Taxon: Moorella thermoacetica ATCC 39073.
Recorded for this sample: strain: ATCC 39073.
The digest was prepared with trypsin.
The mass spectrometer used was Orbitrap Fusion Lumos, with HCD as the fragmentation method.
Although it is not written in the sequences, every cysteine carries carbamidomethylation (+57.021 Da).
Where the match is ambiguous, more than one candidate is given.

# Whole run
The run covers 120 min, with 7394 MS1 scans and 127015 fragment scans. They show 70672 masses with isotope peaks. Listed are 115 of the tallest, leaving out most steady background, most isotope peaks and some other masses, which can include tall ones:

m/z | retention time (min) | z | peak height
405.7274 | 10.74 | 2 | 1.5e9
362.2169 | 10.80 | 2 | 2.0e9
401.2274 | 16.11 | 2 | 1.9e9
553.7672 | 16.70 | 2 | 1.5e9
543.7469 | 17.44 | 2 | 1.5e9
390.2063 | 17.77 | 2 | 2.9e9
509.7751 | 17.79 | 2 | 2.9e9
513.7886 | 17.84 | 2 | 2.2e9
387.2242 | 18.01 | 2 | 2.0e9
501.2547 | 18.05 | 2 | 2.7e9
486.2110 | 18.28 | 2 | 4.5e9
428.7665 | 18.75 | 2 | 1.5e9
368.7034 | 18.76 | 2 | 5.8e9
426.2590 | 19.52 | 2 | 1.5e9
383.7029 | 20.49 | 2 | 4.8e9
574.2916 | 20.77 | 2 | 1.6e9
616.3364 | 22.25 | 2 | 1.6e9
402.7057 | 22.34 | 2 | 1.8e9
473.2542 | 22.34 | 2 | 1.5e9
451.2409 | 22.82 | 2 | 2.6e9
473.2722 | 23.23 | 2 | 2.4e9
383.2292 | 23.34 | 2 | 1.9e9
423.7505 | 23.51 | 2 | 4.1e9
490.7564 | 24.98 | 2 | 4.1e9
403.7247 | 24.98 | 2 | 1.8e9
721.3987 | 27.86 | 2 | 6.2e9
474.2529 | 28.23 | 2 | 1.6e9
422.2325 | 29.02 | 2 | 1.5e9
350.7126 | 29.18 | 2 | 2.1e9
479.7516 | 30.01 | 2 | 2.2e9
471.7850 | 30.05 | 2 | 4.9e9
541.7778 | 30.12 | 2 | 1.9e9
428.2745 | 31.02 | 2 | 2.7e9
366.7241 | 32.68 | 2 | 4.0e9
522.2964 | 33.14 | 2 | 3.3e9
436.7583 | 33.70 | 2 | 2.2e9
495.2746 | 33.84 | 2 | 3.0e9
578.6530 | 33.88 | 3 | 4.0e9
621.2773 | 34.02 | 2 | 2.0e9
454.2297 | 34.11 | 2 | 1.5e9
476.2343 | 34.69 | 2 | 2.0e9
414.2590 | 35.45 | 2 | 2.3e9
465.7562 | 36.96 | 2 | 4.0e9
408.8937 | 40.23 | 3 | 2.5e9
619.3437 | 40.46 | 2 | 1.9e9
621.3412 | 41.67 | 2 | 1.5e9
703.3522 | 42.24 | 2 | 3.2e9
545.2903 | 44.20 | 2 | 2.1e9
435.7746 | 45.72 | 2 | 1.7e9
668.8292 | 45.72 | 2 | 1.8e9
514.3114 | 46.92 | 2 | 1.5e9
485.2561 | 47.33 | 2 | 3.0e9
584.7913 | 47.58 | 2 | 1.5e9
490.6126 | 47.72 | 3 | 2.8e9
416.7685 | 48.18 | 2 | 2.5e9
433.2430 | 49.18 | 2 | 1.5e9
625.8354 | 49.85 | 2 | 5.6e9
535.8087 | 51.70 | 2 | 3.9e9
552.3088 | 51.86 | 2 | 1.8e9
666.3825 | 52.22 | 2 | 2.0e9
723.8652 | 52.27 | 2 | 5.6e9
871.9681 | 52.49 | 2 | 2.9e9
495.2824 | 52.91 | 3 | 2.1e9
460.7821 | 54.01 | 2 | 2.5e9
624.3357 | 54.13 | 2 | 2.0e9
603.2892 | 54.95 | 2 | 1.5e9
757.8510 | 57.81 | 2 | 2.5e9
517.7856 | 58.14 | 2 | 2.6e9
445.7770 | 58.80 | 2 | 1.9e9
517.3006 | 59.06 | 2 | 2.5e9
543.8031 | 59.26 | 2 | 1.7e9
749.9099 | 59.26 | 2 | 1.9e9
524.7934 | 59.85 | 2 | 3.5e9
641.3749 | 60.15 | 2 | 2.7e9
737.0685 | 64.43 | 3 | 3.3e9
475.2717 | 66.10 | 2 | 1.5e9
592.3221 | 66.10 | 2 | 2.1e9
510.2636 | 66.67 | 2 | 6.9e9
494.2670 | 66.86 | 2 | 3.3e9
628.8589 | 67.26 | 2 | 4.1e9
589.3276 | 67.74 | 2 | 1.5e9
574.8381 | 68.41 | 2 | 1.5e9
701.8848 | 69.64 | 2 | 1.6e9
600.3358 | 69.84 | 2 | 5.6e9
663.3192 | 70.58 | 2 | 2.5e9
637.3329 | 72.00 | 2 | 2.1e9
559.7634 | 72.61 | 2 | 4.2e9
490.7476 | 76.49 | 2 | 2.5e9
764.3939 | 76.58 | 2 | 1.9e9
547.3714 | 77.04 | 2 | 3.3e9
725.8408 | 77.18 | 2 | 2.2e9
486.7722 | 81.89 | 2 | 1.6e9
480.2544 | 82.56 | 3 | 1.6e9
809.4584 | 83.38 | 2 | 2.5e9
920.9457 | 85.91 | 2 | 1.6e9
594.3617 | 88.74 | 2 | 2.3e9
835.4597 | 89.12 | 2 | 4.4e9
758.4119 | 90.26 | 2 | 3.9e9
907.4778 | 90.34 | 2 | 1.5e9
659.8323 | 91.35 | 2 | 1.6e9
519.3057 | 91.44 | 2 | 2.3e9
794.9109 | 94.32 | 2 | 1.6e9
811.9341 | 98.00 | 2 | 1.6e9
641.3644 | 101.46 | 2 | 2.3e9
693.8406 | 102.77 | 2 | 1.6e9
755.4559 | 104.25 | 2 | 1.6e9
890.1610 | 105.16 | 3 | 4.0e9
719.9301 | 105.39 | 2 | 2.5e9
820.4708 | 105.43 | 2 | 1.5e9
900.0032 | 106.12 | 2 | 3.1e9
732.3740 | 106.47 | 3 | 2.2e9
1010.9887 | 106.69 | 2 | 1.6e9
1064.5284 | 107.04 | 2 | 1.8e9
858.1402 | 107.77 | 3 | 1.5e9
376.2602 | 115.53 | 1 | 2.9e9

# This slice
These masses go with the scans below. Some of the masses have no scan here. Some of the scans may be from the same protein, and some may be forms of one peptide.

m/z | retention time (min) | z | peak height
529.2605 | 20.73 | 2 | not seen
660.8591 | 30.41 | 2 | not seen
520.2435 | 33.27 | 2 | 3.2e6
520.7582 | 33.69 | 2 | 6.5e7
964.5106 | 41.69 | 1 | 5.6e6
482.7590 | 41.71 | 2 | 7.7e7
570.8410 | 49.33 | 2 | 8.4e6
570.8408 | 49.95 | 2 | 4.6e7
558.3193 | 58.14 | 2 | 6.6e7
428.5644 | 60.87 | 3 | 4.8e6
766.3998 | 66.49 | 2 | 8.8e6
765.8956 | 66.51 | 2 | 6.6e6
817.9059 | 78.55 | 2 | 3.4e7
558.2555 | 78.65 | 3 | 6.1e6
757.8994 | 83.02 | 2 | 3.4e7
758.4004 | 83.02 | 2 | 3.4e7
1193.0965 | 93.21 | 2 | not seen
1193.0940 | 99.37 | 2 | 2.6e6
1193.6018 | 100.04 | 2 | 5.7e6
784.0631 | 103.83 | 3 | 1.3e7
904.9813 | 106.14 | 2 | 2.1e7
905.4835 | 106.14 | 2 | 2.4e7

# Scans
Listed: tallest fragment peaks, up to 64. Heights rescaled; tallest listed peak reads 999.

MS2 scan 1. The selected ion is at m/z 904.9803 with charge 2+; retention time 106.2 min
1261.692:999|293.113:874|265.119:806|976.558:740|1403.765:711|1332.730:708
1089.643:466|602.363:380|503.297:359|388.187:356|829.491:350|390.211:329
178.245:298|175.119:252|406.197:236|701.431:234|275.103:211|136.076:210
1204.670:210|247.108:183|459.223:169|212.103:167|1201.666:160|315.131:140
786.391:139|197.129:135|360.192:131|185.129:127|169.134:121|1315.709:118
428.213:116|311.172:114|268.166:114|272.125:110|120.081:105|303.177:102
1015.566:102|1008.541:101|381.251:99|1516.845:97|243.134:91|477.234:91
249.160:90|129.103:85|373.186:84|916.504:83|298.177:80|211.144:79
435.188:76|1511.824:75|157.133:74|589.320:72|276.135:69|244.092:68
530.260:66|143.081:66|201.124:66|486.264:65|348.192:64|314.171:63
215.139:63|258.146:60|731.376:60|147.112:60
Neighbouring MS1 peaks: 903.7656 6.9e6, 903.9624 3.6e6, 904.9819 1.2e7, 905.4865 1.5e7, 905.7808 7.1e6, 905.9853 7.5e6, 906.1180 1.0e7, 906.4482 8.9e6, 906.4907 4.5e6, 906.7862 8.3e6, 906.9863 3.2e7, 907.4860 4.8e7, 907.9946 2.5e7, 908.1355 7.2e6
Sequence: EYIAAGDIFQVVLSQR
Chance of being right: 99%
Protein: Anthranilate synthase component 1 (trpE, Q2RIT4)
Assignments:
120.081 F immonium
136.076 Y immonium
143.081 int AA
157.133 int IA-CO
175.119 y(1)
185.129 int IA
201.124 int LS
244.092 int AGD
265.119 a(2)
275.103 b(2)-H2O
276.135 int FQ
293.113 b(2)
303.177 y(2)
315.131 int AAGD
348.192 int YIA
373.186 y(3)-NH3
388.187 b(3)-H2O
390.211 y(3)
406.197 b(3)
459.223 b(4)-H2O
477.234 b(4)
486.264 y(4)-NH3
503.297 y(4)
530.260 b(5)-H2O
602.363 y(5)
701.431 y(6)
829.491 y(7)
976.558 y(8)
1089.643 y(9)
1204.670 y(10)
1261.692 y(11)
1315.709 y(12)-NH3
1332.730 y(12)
1403.765 y(13)
1516.845 y(14)

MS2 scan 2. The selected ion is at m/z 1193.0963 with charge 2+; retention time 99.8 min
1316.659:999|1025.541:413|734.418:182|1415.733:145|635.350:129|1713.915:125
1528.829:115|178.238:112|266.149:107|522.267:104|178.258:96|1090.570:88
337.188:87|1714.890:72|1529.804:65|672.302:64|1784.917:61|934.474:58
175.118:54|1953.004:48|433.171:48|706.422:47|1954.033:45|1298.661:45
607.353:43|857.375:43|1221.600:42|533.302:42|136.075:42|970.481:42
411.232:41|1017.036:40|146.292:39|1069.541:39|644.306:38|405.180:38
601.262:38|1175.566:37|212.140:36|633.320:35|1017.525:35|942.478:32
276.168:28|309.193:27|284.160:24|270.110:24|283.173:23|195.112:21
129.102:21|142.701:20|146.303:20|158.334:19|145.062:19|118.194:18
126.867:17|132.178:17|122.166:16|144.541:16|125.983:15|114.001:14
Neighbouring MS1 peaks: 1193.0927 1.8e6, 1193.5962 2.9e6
Sequence: N[Deamidated]GYPPAAGQLVPEGVSWQASVTR
Chance of being right: 95%
Protein: Anthranilate synthase component 1 (trpE, Q2RIT4)
Assignments:
136.075 Y immonium
145.062 a(2)
175.118 y(1)
195.112 int PP
266.149 int PPA
276.168 y(2)
337.188 int PPAA
405.180 a(4)
433.171 b(4)
522.267 int PPAAGQ
533.302 y(5)
601.262 b(6)
644.306 a(7)
672.302 b(7)
857.375 b(9)
934.474 y(8)
970.481 b(10)
1017.036 y(20)-NH3^2
1025.541 y(20)^2
1069.541 b(11)
1090.570 y(10)
1298.661 y(12)-H2O
1316.659 y(12)
1415.733 y(13)
1528.829 y(14)
1713.915 y(16)
1784.917 y(17)
1953.004 y(19)

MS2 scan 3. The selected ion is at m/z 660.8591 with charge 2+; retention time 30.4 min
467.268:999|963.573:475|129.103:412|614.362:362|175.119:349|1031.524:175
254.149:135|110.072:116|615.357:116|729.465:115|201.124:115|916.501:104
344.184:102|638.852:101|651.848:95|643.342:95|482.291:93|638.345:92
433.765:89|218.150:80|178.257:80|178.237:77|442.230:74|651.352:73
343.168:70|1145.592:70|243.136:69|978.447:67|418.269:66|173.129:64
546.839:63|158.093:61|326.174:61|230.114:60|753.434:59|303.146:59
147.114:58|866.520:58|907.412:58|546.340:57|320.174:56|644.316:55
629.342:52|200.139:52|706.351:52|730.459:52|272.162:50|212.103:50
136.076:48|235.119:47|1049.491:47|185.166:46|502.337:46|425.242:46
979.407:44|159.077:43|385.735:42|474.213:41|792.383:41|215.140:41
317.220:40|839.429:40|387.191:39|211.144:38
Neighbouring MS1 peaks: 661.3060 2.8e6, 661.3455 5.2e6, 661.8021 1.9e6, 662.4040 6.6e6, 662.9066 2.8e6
Sequence: GTIDYRPIAGTR isolated at M+1
Chance of being right: 99%
Protein: Anthranilate synthase component 1 (trpE, Q2RIT4)
Assignments:
136.076 Y immonium
158.093 y(1)-NH3
159.077 b(2)
175.119 y(1)
211.144 int PI
212.103 int AGT-H2O
215.140 int TI
230.114 int AGT
254.149 b(3)-H2O
272.162 b(3)
320.174 int YR
385.735 y(7)^2
387.191 b(4)
467.268 y(8)^2
614.362 y(6)
651.352 precursor-H2O^2
651.848 precursor-NH3^2
706.351 b(6)
753.434 y(7)-NH3
1031.524 y(9)-NH3
1145.592 b(11)

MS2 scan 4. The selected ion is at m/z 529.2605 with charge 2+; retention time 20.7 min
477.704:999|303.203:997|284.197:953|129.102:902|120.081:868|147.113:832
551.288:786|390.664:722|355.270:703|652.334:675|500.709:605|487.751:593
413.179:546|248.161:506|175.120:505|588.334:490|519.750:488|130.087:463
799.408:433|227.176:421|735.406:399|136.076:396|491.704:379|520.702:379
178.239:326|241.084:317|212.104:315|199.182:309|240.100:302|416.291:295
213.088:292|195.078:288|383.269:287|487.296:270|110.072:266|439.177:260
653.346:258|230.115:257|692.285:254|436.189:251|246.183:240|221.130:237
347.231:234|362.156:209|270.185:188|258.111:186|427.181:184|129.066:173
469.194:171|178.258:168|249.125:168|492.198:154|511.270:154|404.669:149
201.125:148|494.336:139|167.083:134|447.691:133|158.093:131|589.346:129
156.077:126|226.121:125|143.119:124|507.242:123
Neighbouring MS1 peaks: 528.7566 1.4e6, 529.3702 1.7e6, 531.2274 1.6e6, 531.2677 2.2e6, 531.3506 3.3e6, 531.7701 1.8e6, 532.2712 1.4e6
Sequence: QEFTGM[Oxidation]VTK isolated at M+1
Chance of being right: 90%
Protein: Anthranilate synthase component 1 (trpE, Q2RIT4)
Assignments:
120.081 F immonium
129.102 y(1)-H2O
130.087 y(1)-NH3
147.113 y(1)
230.115 a(2)
240.100 b(2)-H2O
241.084 b(2)-NH3
248.161 y(2)
258.111 b(2)
347.231 y(3)
519.750 precursor-H2O^2
551.288 y(5)
588.334 y(6)-CH4SO
652.334 y(6)
735.406 y(7)-CH4SO
799.408 y(7)

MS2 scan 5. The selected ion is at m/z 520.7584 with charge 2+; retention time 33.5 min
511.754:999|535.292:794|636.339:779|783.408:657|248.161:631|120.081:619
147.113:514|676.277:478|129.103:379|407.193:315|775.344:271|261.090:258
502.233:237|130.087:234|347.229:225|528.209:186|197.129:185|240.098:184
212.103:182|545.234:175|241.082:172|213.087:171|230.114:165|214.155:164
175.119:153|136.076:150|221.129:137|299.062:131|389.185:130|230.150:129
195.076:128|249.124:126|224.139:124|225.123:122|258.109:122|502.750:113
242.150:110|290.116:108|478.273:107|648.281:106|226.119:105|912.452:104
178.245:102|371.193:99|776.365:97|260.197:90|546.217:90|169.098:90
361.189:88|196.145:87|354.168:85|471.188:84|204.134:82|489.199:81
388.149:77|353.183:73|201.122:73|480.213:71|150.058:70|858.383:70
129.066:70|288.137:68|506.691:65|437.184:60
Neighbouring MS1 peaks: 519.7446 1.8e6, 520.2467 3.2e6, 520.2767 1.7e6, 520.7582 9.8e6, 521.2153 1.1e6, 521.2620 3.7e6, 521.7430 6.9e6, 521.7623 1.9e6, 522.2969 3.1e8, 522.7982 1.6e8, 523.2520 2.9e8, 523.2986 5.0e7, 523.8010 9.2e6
Sequence: QEFTGMVTK
Chance of being right: 99%
Protein: Anthranilate synthase component 1 (trpE, Q2RIT4)
Assignments:
120.081 F immonium
129.103 y(1)-H2O
130.087 y(1)-NH3
147.113 y(1)
201.122 int VT
221.129 int FT-CO
230.114 a(2)
230.150 y(2)-H2O
240.098 b(2)-H2O
241.082 b(2)-NH3
248.161 y(2)
249.124 int FT
258.109 b(2)
288.137 int GMV
290.116 int TGM
347.229 y(3)
388.149 b(3)-NH3
389.185 int TGMV
437.184 int FTGM
478.273 y(4)
489.199 b(4)-NH3
511.754 precursor-H2O^2
535.292 y(5)
545.234 b(5)-H2O
546.217 b(5)-NH3
636.339 y(6)
676.277 b(6)-H2O
775.344 b(7)-H2O
783.408 y(7)
912.452 y(8)

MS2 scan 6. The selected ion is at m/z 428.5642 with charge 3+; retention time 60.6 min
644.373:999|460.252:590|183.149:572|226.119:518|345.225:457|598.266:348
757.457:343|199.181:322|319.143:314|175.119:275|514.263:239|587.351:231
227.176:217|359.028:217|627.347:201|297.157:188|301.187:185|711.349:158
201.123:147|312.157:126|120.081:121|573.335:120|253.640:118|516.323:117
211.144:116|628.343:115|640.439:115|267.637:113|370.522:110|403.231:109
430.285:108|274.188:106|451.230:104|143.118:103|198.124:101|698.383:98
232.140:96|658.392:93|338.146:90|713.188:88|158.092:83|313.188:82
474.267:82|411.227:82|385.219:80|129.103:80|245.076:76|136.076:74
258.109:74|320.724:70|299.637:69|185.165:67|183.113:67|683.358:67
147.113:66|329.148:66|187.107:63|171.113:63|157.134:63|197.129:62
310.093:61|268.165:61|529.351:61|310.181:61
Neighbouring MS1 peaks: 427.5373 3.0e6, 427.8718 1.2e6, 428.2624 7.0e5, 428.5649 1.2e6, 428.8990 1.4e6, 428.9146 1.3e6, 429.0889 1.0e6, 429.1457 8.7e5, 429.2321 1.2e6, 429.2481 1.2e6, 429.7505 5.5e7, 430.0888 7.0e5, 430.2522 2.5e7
Sequence: AEHLM[Oxidation]LLDLGR
Chance of being right: 99%
Protein: Anthranilate synthase component 1 (trpE, Q2RIT4)
Assignments:
158.092 y(1)-NH3
175.119 y(1)
226.119 b(4)^2
232.140 y(2)
299.637 b(5)^2
338.146 b(3)
345.225 y(3)
451.230 b(4)
460.252 y(4)
573.335 y(5)
598.266 b(5)
683.358 a(6)
711.349 b(6)

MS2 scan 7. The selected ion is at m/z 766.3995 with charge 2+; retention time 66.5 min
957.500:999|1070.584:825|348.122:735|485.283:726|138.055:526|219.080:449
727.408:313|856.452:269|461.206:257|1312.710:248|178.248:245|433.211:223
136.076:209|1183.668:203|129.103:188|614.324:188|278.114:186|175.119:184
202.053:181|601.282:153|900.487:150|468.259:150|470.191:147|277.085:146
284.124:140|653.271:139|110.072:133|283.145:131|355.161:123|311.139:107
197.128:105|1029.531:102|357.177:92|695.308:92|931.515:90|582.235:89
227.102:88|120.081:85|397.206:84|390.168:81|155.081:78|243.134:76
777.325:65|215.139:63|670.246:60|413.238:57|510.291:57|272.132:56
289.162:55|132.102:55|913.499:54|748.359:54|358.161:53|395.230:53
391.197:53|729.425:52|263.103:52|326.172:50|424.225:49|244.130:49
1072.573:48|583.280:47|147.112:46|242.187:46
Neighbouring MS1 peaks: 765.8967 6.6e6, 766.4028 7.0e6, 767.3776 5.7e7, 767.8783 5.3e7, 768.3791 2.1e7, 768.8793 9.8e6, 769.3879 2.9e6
Sequence: AM[Oxidation]EIITELEPVNR isolated at M+1
Chance of being right: 99%
Protein: Anthranilate synthase component 1 (trpE, Q2RIT4)
Assignments:
155.081 b(2)-CH4SO
175.119 y(1)
197.128 int PV
215.139 int IT
219.080 b(2)
227.102 int EP
243.134 int EI
272.132 y(2)-NH3
277.085 int M[Oxidation]E
284.124 b(3)-CH4SO
289.162 y(2)
326.172 int EPV
348.122 b(3)
390.168 int M[Oxidation]EI
397.206 b(4)-CH4SO
433.211 a(4)
461.206 b(4)
468.259 y(4)-NH3
485.283 y(4)
510.291 b(5)-CH4SO
614.324 y(5)
727.408 y(6)
856.452 y(7)
957.500 y(8)
1070.584 y(9)
1183.668 y(10)
1312.710 y(11)

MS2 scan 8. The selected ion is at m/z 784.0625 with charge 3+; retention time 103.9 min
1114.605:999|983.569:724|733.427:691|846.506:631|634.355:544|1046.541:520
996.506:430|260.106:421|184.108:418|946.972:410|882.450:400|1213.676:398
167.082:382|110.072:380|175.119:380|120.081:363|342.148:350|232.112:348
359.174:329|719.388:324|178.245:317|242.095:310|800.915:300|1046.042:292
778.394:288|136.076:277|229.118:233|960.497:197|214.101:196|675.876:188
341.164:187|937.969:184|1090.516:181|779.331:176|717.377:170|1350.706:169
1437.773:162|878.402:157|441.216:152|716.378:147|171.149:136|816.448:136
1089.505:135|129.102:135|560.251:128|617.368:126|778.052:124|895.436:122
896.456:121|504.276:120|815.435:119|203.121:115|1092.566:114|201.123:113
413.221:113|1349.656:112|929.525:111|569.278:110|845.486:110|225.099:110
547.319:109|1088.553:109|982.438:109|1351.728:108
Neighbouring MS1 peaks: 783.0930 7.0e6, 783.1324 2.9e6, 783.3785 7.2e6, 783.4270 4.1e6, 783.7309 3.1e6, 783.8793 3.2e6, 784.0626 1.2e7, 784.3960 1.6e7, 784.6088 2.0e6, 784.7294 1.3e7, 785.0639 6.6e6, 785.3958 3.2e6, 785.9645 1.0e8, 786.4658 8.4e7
Sequence: QMVVEYYSHVMHLVSSITAR
Chance of being right: 99%
Protein: Anthranilate synthase component 1 (trpE, Q2RIT4)
Assignments:
110.072 H immonium
136.076 Y immonium
175.119 y(1)
201.123 int SI
225.099 int SH
229.118 int VE
232.112 a(2)
242.095 b(2)-H2O
260.106 b(2)
341.164 b(3)-H2O
342.148 b(3)-NH3
359.174 b(3)
441.216 b(4)-NH3
547.319 y(5)
560.251 b(9)-H2O^2
569.278 b(5)-H2O
634.355 y(6)
675.876 y(12)^2
719.388 y(13)^2
733.427 y(7)
778.052 precursor-H2O^3
778.394 precursor-NH3^3
800.915 y(14)^2
846.506 y(8)
882.450 y(15)^2
937.969 y(16)-H2O^2
946.972 y(16)^2
982.438 b(8)-H2O
983.569 y(9)
996.506 y(17)^2
1046.042 y(18)^2
1046.541 y(18)^2 iso1
1114.605 y(10)
1213.676 y(11)
1437.773 y(13)

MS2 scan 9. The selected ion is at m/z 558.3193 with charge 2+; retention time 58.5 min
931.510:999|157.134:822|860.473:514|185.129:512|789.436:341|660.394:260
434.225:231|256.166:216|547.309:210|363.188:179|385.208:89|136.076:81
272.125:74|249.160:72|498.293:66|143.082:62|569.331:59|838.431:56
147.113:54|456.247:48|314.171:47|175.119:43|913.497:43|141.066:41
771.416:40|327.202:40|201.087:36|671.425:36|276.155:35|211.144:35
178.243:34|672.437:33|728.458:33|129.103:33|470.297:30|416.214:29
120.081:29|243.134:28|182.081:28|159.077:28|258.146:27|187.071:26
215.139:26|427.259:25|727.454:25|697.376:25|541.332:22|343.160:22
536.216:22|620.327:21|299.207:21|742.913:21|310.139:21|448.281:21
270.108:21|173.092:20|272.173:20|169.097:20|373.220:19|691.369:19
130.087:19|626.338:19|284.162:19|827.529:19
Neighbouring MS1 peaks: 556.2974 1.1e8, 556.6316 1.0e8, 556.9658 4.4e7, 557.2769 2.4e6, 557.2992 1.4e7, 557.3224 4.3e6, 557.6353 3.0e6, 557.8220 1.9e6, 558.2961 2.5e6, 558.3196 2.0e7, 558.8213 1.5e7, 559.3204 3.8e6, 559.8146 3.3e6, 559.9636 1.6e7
Sequence: ALAAELLASEK
Chance of being right: 99%
Protein: Anthranilate synthase component 1 (trpE, Q2RIT4)
Assignments:
129.103 y(1)-H2O
130.087 y(1)-NH3
141.066 int AS-H2O
143.082 int AA
147.113 y(1)
157.134 a(2)
159.077 int AS
173.092 int AE-CO
185.129 b(2)
201.087 int AE
215.139 int EL-CO
243.134 int EL
256.166 b(3)
258.146 y(2)-H2O
272.125 int AAE
276.155 y(2)
299.207 a(4)
314.171 int AEL
327.202 b(4)
363.188 y(3)
385.208 int LAAE
416.214 y(4)-H2O
427.259 int AELL
434.225 y(4)
456.247 b(5)
541.332 a(6)
547.309 y(5)
569.331 b(6)
660.394 y(6)
789.436 y(7)
860.473 y(8)
913.497 y(9)-H2O
931.510 y(9)

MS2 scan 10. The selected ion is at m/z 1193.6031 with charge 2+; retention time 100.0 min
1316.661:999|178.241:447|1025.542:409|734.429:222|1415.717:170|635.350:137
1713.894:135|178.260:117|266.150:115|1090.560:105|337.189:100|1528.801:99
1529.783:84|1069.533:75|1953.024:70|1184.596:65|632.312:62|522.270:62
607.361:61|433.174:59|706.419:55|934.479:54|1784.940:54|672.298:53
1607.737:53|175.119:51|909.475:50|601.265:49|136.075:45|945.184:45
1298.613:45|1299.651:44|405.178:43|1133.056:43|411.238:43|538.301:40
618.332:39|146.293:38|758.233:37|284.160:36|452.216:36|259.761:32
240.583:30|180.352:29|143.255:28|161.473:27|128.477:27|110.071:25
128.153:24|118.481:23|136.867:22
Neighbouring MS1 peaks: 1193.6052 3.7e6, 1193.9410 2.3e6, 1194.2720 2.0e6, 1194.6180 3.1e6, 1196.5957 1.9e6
Sequence: N[Deamidated]GYPPAAGQLVPEGVSWQASVTR isolated at M+1
Chance of being right: 90%
Protein: Anthranilate synthase component 1 (trpE, Q2RIT4)
Assignments:
136.075 Y immonium
175.119 y(1)
266.150 int PPA
337.189 int PPAA
405.178 a(4)
433.174 b(4)
522.270 int PPAAGQ
538.301 int PAAGQL
601.265 b(6)
672.298 b(7)
934.479 y(8)
1025.542 y(20)^2
1069.533 b(11)
1090.560 y(10)
1184.596 precursor-NH3^2
1299.651 y(12)-NH3
1316.661 y(12)
1415.717 y(13)
1528.801 y(14)
1713.894 y(16)
1784.940 y(17)
1953.024 y(19)

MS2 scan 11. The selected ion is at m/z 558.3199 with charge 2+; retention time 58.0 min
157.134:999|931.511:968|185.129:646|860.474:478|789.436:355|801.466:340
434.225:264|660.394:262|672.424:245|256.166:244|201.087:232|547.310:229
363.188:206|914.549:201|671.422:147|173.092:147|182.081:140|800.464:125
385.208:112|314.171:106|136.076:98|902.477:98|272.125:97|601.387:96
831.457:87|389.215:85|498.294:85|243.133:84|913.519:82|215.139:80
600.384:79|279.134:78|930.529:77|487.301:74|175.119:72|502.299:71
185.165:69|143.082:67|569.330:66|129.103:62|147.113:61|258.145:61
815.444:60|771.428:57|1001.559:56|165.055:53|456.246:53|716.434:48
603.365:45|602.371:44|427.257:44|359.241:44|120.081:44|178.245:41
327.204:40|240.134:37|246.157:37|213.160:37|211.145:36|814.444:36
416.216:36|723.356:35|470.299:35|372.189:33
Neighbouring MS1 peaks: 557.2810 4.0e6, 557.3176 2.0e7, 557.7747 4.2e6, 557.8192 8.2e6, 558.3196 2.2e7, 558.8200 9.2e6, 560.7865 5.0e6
Same precursor as scan 9 and at about the same time. Recurring here: scan 9's y(1), y(3), y(4), y(5), y(6), y(7), y(8) and y(9).
Sequence: ALAAELLASEK
Chance of being right: 99%
Protein: Anthranilate synthase component 1 (trpE, Q2RIT4)
Assignments:
129.103 y(1)-H2O
143.082 int AA
147.113 y(1)
157.134 a(2)
185.129 b(2)
215.139 int EL-CO
243.133 int EL
256.166 b(3)
258.145 y(2)-H2O
272.125 int AAE
327.204 b(4)
363.188 y(3)
385.208 int LAAE
416.216 y(4)-H2O
427.257 int AELL
434.225 y(4)
456.246 b(5)
547.310 y(5)
569.330 b(6)
660.394 y(6)
771.428 y(7)-H2O
789.436 y(7)
860.474 y(8)
931.511 y(9)
Another precursor seems to contribute: AEIEALQLAR, 2+, precursor 557.31. Ions: y(1) 175.119, b(2) 201.087, y(2) 246.157, b(3) 314.171, y(3) 359.241, y(4) 487.301, y(5) 600.384, y(6) 671.422, y(7) 800.464

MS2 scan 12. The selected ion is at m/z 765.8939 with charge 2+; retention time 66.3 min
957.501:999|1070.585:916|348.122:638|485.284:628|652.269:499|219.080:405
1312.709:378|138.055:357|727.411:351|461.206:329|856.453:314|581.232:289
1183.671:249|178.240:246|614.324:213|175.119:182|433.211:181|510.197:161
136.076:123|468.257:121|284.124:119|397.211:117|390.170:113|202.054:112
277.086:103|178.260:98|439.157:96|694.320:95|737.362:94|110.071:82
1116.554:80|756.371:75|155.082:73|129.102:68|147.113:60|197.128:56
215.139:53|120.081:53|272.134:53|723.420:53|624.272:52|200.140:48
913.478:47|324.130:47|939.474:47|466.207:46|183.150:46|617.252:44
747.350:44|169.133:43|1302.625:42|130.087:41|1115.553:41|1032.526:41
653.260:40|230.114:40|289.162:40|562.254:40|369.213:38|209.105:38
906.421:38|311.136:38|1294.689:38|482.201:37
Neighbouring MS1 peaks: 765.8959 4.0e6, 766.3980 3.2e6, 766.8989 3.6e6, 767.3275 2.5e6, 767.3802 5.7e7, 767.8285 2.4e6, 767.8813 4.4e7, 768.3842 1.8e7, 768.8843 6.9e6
Sequence: AM[Oxidation]EIITELEPVNR
Chance of being right: 99%
Protein: Anthranilate synthase component 1 (trpE, Q2RIT4)
Assignments:
155.082 b(2)-CH4SO
169.133 int PV-CO
175.119 y(1)
197.128 int PV
215.139 int IT
219.080 b(2)
272.134 y(2)-NH3
277.086 int M[Oxidation]E
284.124 b(3)-CH4SO
289.162 y(2)
348.122 b(3)
390.170 int M[Oxidation]EI
397.211 b(4)-CH4SO
433.211 a(4)
461.206 b(4)
468.257 y(4)-NH3
485.284 y(4)
614.324 y(5)
727.411 y(6)
856.453 y(7)
957.501 y(8)
1070.585 y(9)
1183.671 y(10)
1312.709 y(11)

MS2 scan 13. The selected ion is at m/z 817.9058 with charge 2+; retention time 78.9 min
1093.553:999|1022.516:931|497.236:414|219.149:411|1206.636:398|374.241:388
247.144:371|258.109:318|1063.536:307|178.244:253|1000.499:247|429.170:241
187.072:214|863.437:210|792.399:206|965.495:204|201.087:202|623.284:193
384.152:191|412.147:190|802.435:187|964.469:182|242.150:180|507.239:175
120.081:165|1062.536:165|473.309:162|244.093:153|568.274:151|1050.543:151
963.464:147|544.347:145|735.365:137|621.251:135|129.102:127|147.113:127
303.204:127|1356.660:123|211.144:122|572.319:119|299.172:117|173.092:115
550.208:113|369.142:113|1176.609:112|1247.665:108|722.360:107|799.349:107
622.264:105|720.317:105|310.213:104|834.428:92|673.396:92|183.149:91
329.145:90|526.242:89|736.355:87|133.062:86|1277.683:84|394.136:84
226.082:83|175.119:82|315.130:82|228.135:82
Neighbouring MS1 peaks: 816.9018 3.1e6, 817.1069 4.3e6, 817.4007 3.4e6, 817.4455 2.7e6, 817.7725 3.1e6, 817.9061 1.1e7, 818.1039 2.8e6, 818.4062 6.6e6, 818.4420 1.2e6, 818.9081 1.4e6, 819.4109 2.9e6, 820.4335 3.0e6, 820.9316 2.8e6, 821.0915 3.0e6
Sequence: GGENALAGYEEAVAGVK
Chance of being right: 99%
Protein: Anthranilate synthase component 1 (trpE, Q2RIT4)
Assignments:
129.102 y(1)-H2O
147.113 y(1)
226.082 b(3)-H2O
228.135 int VAG
242.150 int LAG
244.093 b(3)
299.172 int NAL
303.204 y(3)
315.130 int ENA
374.241 y(4)
412.147 b(5)-NH3
429.170 b(5)
473.309 y(5)
544.347 y(6)
673.396 y(7)
802.435 y(8)
965.495 y(9)
1022.516 y(10)
1093.553 y(11)
1206.636 y(12)
1277.683 y(13)

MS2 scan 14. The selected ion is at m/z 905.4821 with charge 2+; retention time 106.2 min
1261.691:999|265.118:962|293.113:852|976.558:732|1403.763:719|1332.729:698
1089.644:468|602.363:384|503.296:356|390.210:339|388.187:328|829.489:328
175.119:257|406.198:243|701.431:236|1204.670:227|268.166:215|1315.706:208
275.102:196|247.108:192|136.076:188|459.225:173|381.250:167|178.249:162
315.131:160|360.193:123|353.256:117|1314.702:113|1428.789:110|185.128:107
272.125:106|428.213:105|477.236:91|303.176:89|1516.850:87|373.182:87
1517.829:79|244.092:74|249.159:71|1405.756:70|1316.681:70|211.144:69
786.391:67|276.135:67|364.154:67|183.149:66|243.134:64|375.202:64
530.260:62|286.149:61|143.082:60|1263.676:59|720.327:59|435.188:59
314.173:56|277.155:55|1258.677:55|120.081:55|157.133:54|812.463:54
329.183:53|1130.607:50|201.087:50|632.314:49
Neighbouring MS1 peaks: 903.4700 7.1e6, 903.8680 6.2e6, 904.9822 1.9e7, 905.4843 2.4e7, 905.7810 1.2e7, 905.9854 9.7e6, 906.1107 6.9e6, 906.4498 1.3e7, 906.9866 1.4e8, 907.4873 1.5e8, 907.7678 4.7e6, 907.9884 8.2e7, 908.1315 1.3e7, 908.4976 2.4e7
Sequence: EYIAAGDIFQVVLSQR isolated at M+1
Chance of being right: 99%
Protein: Anthranilate synthase component 1 (trpE, Q2RIT4)
Assignments:
120.081 F immonium
136.076 Y immonium
143.082 int AA
157.133 int IA-CO
175.119 y(1)
185.128 int IA
244.092 int AGD
249.159 int YI-CO
265.118 a(2)
275.102 b(2)-H2O
276.135 int FQ
277.155 int YI
286.149 y(2)-NH3
293.113 b(2)
303.176 y(2)
315.131 int AAGD
329.183 int LSQ
373.182 y(3)-NH3
375.202 int FQV
388.187 b(3)-H2O
390.210 y(3)
406.198 b(3)
459.225 b(4)-H2O
477.236 b(4)
503.296 y(4)
530.260 b(5)-H2O
602.363 y(5)
701.431 y(6)
720.327 b(7)
812.463 y(7)-NH3
829.489 y(7)
976.558 y(8)
1089.644 y(9)
1204.670 y(10)
1261.691 y(11)
1315.706 y(12)-NH3
1332.729 y(12)
1403.763 y(13)
1516.850 y(14)

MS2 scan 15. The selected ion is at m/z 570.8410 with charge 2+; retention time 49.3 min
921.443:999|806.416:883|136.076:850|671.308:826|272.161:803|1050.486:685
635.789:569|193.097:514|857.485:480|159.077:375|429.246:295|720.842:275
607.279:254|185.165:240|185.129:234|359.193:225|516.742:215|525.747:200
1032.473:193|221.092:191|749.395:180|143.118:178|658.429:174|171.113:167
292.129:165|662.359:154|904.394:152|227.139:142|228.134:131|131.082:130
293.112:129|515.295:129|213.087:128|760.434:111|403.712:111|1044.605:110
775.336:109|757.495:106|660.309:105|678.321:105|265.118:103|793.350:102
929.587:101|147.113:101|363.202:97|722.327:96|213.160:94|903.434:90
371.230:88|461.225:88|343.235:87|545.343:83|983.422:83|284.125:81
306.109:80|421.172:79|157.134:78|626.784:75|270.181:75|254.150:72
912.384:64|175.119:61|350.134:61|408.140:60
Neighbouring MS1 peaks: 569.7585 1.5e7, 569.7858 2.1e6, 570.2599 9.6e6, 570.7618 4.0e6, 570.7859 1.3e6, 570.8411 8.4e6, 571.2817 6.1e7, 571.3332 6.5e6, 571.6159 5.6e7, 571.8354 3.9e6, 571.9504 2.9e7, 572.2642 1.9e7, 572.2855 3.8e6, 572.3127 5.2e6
Sequence: IAVPGSLQVTR
Chance of being right: 90%
Protein: Anthranilate synthase component 1 (trpE, Q2RIT4)
Assignments:
157.134 a(2)
175.119 y(1)
185.129 b(2)
429.246 y(8)^2
760.434 y(7)
857.485 y(8)
Another precursor seems to contribute: TGLVAGYEDGSFRPDK, 3+, precursor 571.28. Ions: y(1) 147.113, b(2) 159.077, b(3) 272.161, y(3) 359.193, b(4) 371.230, y(4) 515.295, y(5) 662.359, y(6) 749.395, y(7) 806.416, y(8) 921.443, y(9) 1050.486

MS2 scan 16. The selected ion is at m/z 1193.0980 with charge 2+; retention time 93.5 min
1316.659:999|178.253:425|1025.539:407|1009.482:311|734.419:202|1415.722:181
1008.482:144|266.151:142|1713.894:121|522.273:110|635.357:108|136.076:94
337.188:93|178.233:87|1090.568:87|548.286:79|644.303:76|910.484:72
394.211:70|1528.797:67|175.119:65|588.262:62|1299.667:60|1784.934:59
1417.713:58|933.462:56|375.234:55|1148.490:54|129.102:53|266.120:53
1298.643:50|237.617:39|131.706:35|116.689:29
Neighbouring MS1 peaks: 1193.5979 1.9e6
The same precursor as scan 2, but 6 min earlier. Recurring here: that scan's y(1), y(10), y(12), y(13), y(14), y(16), y(17) and y(20)^2.
Sequence: N[Deamidated]GYPPAAGQLVPEGVSWQASVTR
Chance of being right: 85%
Protein: Anthranilate synthase component 1 (trpE, Q2RIT4)
Assignments:
136.076 Y immonium
175.119 y(1)
266.151 int PPA
337.188 int PPAA
375.234 y(3)
394.211 int PPAAG
1025.539 y(20)^2
1090.568 y(10)
1298.643 y(12)-H2O
1316.659 y(12)
1415.722 y(13)
1528.797 y(14)
1713.894 y(16)
1784.934 y(17)

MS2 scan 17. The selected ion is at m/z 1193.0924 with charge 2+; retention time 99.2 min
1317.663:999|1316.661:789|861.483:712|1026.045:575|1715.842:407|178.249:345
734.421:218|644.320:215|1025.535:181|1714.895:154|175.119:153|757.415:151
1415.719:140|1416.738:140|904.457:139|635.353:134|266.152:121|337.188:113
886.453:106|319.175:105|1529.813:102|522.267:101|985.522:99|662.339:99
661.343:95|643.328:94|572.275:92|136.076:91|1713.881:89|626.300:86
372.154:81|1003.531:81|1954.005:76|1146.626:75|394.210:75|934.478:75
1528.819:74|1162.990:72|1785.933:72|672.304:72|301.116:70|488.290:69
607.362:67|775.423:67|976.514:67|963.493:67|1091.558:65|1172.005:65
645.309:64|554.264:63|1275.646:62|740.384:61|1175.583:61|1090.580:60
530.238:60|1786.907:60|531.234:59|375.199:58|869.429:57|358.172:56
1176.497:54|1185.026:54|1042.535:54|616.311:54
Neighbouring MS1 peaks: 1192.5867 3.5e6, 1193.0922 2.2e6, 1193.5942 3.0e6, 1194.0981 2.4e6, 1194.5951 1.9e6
Same precursor as scan 2. A modification may sit on another residue here, which would move the fragments between the two sites. Recurring here: that scan's y(1), y(8), y(10), y(12), y(13) and y(14).
Sequence: NGYPPAAGQ[Deamidated]LVPEGVSWQASVTR
Chance of being right: 55%
Also possible: N[Deamidated]GYPPAAGQLVPEGVSWQASVTR (25%)
The doubt is over which residue is modified.
Protein: Anthranilate synthase component 1 (trpE, Q2RIT4), if the peptide is right
Assignments (top candidate):
136.076 Y immonium
175.119 y(1)
266.152 int PPA
337.188 int PPAA
394.210 int PPAAG
934.478 y(8)
1026.045 y(20)^2
1090.580 y(10)
1316.661 y(12)
1317.663 y(12) iso1
1415.719 y(13)
1528.819 y(14)
1529.813 y(14) iso1
1714.895 y(16)
1785.933 y(17)
1954.005 y(19)

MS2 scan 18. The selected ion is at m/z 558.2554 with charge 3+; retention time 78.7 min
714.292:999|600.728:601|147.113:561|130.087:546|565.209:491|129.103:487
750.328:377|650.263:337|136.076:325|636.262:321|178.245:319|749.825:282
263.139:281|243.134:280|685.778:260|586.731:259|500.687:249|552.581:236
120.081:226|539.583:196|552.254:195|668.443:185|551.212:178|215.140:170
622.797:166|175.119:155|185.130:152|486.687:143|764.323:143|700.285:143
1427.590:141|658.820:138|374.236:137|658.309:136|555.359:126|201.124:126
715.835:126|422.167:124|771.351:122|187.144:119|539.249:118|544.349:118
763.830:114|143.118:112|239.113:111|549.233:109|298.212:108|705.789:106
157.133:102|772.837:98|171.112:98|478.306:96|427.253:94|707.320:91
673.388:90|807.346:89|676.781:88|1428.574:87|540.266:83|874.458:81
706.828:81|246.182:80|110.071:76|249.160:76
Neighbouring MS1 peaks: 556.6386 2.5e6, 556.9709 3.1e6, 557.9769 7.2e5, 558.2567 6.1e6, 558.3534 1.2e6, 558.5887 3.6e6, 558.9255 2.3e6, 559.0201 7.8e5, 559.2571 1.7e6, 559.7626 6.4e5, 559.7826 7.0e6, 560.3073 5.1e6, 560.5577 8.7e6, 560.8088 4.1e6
Sequence: GGENALAGYEEAVAGVK with a calcium ion in place of two protons (+37.947 Da) (unlocalised)
Chance of being right: 40%
Protein: Anthranilate synthase component 1 (trpE, Q2RIT4), if the peptide is right
Assignments:
129.103 y(1)-H2O
130.087 y(1)-NH3
136.076 Y immonium
147.113 y(1)
246.182 y(2)
374.236 y(4)
539.249 y(16)^3
539.583 y(16)^3 iso1
544.349 y(6)
552.254 precursor-H2O^3
552.581 precursor-NH3^3
622.797 y(12)^2
658.309 y(13)^2
673.388 y(7)
706.828 y(14)-NH3^2
771.351 y(15)-NH3^2
1427.590 b(15)

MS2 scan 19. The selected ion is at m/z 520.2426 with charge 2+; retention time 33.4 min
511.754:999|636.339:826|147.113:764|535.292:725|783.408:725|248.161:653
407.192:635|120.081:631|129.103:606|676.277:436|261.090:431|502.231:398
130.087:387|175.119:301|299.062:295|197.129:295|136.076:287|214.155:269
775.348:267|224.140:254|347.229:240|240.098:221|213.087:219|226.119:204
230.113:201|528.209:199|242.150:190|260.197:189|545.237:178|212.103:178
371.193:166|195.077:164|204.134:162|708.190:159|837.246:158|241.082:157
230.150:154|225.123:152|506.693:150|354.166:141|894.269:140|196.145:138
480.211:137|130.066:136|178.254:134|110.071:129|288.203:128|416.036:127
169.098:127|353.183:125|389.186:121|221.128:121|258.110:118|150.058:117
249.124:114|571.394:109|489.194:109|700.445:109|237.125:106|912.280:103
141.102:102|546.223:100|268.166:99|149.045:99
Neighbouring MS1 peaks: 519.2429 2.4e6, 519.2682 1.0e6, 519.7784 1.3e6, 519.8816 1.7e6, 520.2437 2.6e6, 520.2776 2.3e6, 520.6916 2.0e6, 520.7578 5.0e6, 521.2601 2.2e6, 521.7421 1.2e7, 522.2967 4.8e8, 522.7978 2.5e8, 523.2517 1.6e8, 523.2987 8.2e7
Compared with scan 5, the neutral mass is about 1.03 Da lighter. Recurring here: scan 5's y(1), y(2) and y(3).
Sequence: [Gln->pyro-Glu]-QEFTGM[Oxidation]VTK
Chance of being right: 99%
Protein: Anthranilate synthase component 1 (trpE, Q2RIT4)
Assignments:
120.081 F immonium
129.103 y(1)-H2O
130.087 y(1)-NH3
147.113 y(1)
213.087 a(2)
230.150 y(2)-H2O
241.082 b(2)
248.161 y(2)
347.229 y(3)
489.194 b(4)
528.209 b(5)-H2O
546.223 b(5)

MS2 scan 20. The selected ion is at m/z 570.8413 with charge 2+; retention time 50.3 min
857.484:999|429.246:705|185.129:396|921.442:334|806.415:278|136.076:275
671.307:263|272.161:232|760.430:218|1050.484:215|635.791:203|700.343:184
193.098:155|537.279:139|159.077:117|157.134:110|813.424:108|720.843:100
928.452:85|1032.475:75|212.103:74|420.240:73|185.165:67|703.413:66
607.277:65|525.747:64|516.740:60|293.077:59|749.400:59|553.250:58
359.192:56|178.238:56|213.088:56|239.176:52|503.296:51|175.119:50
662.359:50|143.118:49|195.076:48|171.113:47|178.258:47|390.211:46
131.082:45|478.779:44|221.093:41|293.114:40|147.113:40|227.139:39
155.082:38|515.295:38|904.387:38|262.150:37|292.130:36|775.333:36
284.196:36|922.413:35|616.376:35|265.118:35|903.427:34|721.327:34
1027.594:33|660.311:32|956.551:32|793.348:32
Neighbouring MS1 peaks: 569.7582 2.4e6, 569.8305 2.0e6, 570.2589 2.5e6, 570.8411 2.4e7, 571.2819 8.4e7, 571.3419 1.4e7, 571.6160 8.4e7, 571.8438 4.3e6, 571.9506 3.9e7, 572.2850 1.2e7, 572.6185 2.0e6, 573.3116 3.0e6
The same precursor as scan 15. Shared peaks include scan 15's b(2), y(1), y(7), y(8) and y(8)^2.
Sequence: IAVPGSLQVTR
Chance of being right: 99%
Protein: Anthranilate synthase component 1 (trpE, Q2RIT4)
Assignments:
157.134 a(2)
175.119 y(1)
185.129 b(2)
284.196 b(3)
420.240 y(8)-H2O^2
429.246 y(8)^2
478.779 y(9)^2
503.296 y(4)
616.376 y(5)
703.413 y(6)
760.430 y(7)
857.484 y(8)
956.551 y(9)
1027.594 y(10)
Another precursor seems to contribute: TGLVAGYEDGSFRPDK, 3+, precursor 571.28. Ions: y(1) 147.113, b(2) 159.077, b(3) 272.161, y(3) 359.192, y(4) 515.295, y(5) 662.359, y(7) 806.415, y(8) 921.442, y(9) 1050.484

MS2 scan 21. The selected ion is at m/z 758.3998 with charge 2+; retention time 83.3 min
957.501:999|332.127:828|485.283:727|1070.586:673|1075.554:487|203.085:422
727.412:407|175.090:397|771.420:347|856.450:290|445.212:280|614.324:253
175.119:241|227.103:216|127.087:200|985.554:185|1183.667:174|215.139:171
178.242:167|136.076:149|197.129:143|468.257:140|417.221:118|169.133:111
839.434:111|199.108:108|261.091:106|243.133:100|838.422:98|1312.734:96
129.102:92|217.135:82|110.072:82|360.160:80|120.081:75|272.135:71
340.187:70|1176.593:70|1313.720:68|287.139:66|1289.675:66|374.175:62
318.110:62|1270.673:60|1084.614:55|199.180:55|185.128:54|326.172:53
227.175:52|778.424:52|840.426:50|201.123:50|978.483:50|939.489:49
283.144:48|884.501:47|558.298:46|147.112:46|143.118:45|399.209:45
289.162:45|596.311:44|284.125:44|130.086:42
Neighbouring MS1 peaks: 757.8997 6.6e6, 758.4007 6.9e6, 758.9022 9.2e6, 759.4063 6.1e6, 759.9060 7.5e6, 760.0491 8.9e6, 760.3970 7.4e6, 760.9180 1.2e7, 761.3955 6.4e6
Sequence: AMEIITELEPVNR isolated at M+1
Chance of being right: 99%
Protein: Anthranilate synthase component 1 (trpE, Q2RIT4)
Assignments:
169.133 int PV-CO
175.090 a(2)
175.119 y(1)
197.129 int PV
199.108 int EP-CO
199.180 int II-CO
203.085 b(2)
215.139 int IT
227.103 int EP
227.175 int II
243.133 int EI
261.091 int ME
272.135 y(2)-NH3
289.162 y(2)
326.172 int EPV
332.127 b(3)
340.187 int LEP
374.175 int MEI
445.212 b(4)
468.257 y(4)-NH3
485.283 y(4)
558.298 b(5)
596.311 y(5)-H2O
614.324 y(5)
727.412 y(6)
839.434 y(7)-NH3
856.450 y(7)
939.489 y(8)-H2O
957.501 y(8)
1070.586 y(9)
1183.667 y(10)

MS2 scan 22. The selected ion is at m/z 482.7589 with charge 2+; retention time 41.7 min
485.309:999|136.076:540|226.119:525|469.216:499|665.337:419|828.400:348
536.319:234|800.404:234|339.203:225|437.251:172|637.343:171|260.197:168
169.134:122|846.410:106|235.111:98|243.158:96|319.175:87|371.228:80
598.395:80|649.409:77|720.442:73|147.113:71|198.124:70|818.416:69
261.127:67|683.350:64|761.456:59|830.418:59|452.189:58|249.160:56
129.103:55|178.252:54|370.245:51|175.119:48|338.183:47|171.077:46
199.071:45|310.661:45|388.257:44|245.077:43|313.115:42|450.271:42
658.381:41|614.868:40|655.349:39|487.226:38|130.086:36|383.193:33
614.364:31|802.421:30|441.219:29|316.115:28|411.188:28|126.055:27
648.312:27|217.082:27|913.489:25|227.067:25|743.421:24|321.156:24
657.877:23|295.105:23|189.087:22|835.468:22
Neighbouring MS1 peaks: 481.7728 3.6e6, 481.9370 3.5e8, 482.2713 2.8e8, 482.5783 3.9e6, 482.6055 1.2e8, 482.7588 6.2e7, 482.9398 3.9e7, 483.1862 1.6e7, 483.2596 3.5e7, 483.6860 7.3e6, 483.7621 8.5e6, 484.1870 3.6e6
Sequence: EDALVVYR
Chance of being right: 99%
Protein: Anthranilate synthase component 1 (trpE, Q2RIT4)
Assignments:
136.076 Y immonium
175.119 y(1)
217.082 a(2)
227.067 b(2)-H2O
245.077 b(2)
316.115 b(3)
321.156 y(2)-NH3
338.183 y(2)
411.188 b(4)-H2O
437.251 y(3)
536.319 y(4)
649.409 y(5)
720.442 y(6)
835.468 y(7)
Another precursor seems to contribute: ESNRPVYIPQIK, 3+, precursor 481.94. Ions: y(1) 147.113, y(2) 260.197, y(3) 388.257, y(4) 485.309, b(4) 487.226, y(5) 598.395, b(6) 683.350, y(6) 761.456, b(7) 846.410

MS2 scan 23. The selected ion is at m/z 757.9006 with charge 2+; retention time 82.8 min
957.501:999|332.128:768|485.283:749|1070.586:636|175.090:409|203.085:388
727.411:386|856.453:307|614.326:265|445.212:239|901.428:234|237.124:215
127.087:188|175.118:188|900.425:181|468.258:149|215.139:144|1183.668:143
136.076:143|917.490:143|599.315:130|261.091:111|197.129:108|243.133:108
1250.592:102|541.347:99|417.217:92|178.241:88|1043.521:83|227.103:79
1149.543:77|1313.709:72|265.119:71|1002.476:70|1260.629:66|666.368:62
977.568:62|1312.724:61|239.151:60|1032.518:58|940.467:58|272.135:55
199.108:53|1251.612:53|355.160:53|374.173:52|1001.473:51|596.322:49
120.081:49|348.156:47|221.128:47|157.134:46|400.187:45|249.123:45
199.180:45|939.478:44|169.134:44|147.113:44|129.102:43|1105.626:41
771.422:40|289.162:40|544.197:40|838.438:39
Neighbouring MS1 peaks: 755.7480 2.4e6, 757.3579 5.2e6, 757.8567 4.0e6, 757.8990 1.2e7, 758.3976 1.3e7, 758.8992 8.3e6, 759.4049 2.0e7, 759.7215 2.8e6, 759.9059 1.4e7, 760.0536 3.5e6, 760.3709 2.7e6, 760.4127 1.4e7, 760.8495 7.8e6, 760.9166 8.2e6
Compared with scan 12, the neutral mass is about 15.99 Da lighter. Recurring here: that scan's y(4), y(5), y(6), y(7), y(8), y(9), y(10) and y(11). Moved by the same mass: scan 12's b(3) to 332.128, b(4) to 445.212.
Sequence: AMEIITELEPVNR
Chance of being right: 99%
Protein: Anthranilate synthase component 1 (trpE, Q2RIT4)
Assignments:
169.134 int PV-CO
175.090 a(2)
175.118 y(1)
197.129 int PV
199.108 int EP-CO
203.085 b(2)
215.139 int IT
227.103 int EP
243.133 int EI
261.091 int ME
272.135 y(2)-NH3
289.162 y(2)
332.128 b(3)
374.173 int MEI
417.217 a(4)
445.212 b(4)
468.258 y(4)-NH3
485.283 y(4)
596.322 y(5)-H2O
614.326 y(5)
727.411 y(6)
838.438 y(7)-H2O
856.453 y(7)
940.467 y(8)-NH3
957.501 y(8)
1070.586 y(9)
1183.668 y(10)
1312.724 y(11)

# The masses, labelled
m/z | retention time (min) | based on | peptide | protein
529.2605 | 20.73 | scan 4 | QEFTGM[Oxidation]VTK isolated at M+1 | trpE
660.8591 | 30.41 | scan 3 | GTIDYRPIAGTR isolated at M+1 | trpE
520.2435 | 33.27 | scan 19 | [Gln->pyro-Glu]-QEFTGM[Oxidation]VTK | trpE
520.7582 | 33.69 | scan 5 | QEFTGMVTK | trpE
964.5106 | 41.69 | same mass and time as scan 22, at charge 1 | EDALVVYR | trpE
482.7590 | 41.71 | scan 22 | EDALVVYR | trpE
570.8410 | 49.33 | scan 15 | IAVPGSLQVTR | trpE
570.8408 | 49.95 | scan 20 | IAVPGSLQVTR | trpE
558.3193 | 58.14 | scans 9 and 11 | ALAAELLASEK | trpE
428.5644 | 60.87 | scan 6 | AEHLM[Oxidation]LLDLGR | trpE
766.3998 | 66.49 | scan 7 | AM[Oxidation]EIITELEPVNR isolated at M+1 | trpE
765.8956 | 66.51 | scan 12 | AM[Oxidation]EIITELEPVNR | trpE
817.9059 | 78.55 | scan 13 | GGENALAGYEEAVAGVK | trpE
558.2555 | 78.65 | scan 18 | GGENALAGYEEAVAGVK plus a calcium ion in place of two protons (+37.947 Da), site not determined (only a guess) | trpE, if the peptide is right
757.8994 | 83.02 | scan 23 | AMEIITELEPVNR | trpE
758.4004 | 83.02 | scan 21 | AMEIITELEPVNR isolated at M+1 | trpE
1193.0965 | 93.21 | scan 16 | N[Deamidated]GYPPAAGQLVPEGVSWQASVTR | trpE
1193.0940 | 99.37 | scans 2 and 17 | N[Deamidated]GYPPAAGQLVPEGVSWQASVTR | trpE
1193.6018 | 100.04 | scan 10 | N[Deamidated]GYPPAAGQLVPEGVSWQASVTR isolated at M+1 | trpE
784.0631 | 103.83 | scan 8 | QMVVEYYSHVMHLVSSITAR | trpE
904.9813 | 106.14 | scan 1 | EYIAAGDIFQVVLSQR | trpE
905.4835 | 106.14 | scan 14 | EYIAAGDIFQVVLSQR isolated at M+1 | trpE

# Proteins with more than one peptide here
- Scans 1, 2, 3, 4, 5, 6, 7, 8, 9, 10, 11, 12, 13, 14, 15, 16, 19, 20, 21, 22 and 23: 11 peptides of Anthranilate synthase component 1 (trpE, Q2RIT4). These scans cover residues 173-189, 204-235, 238-253, 260-267, 302-313, 324-334, 337-347, 353-383 and 411-423 of its 499 residues. Scans 17 and 18 may belong here too.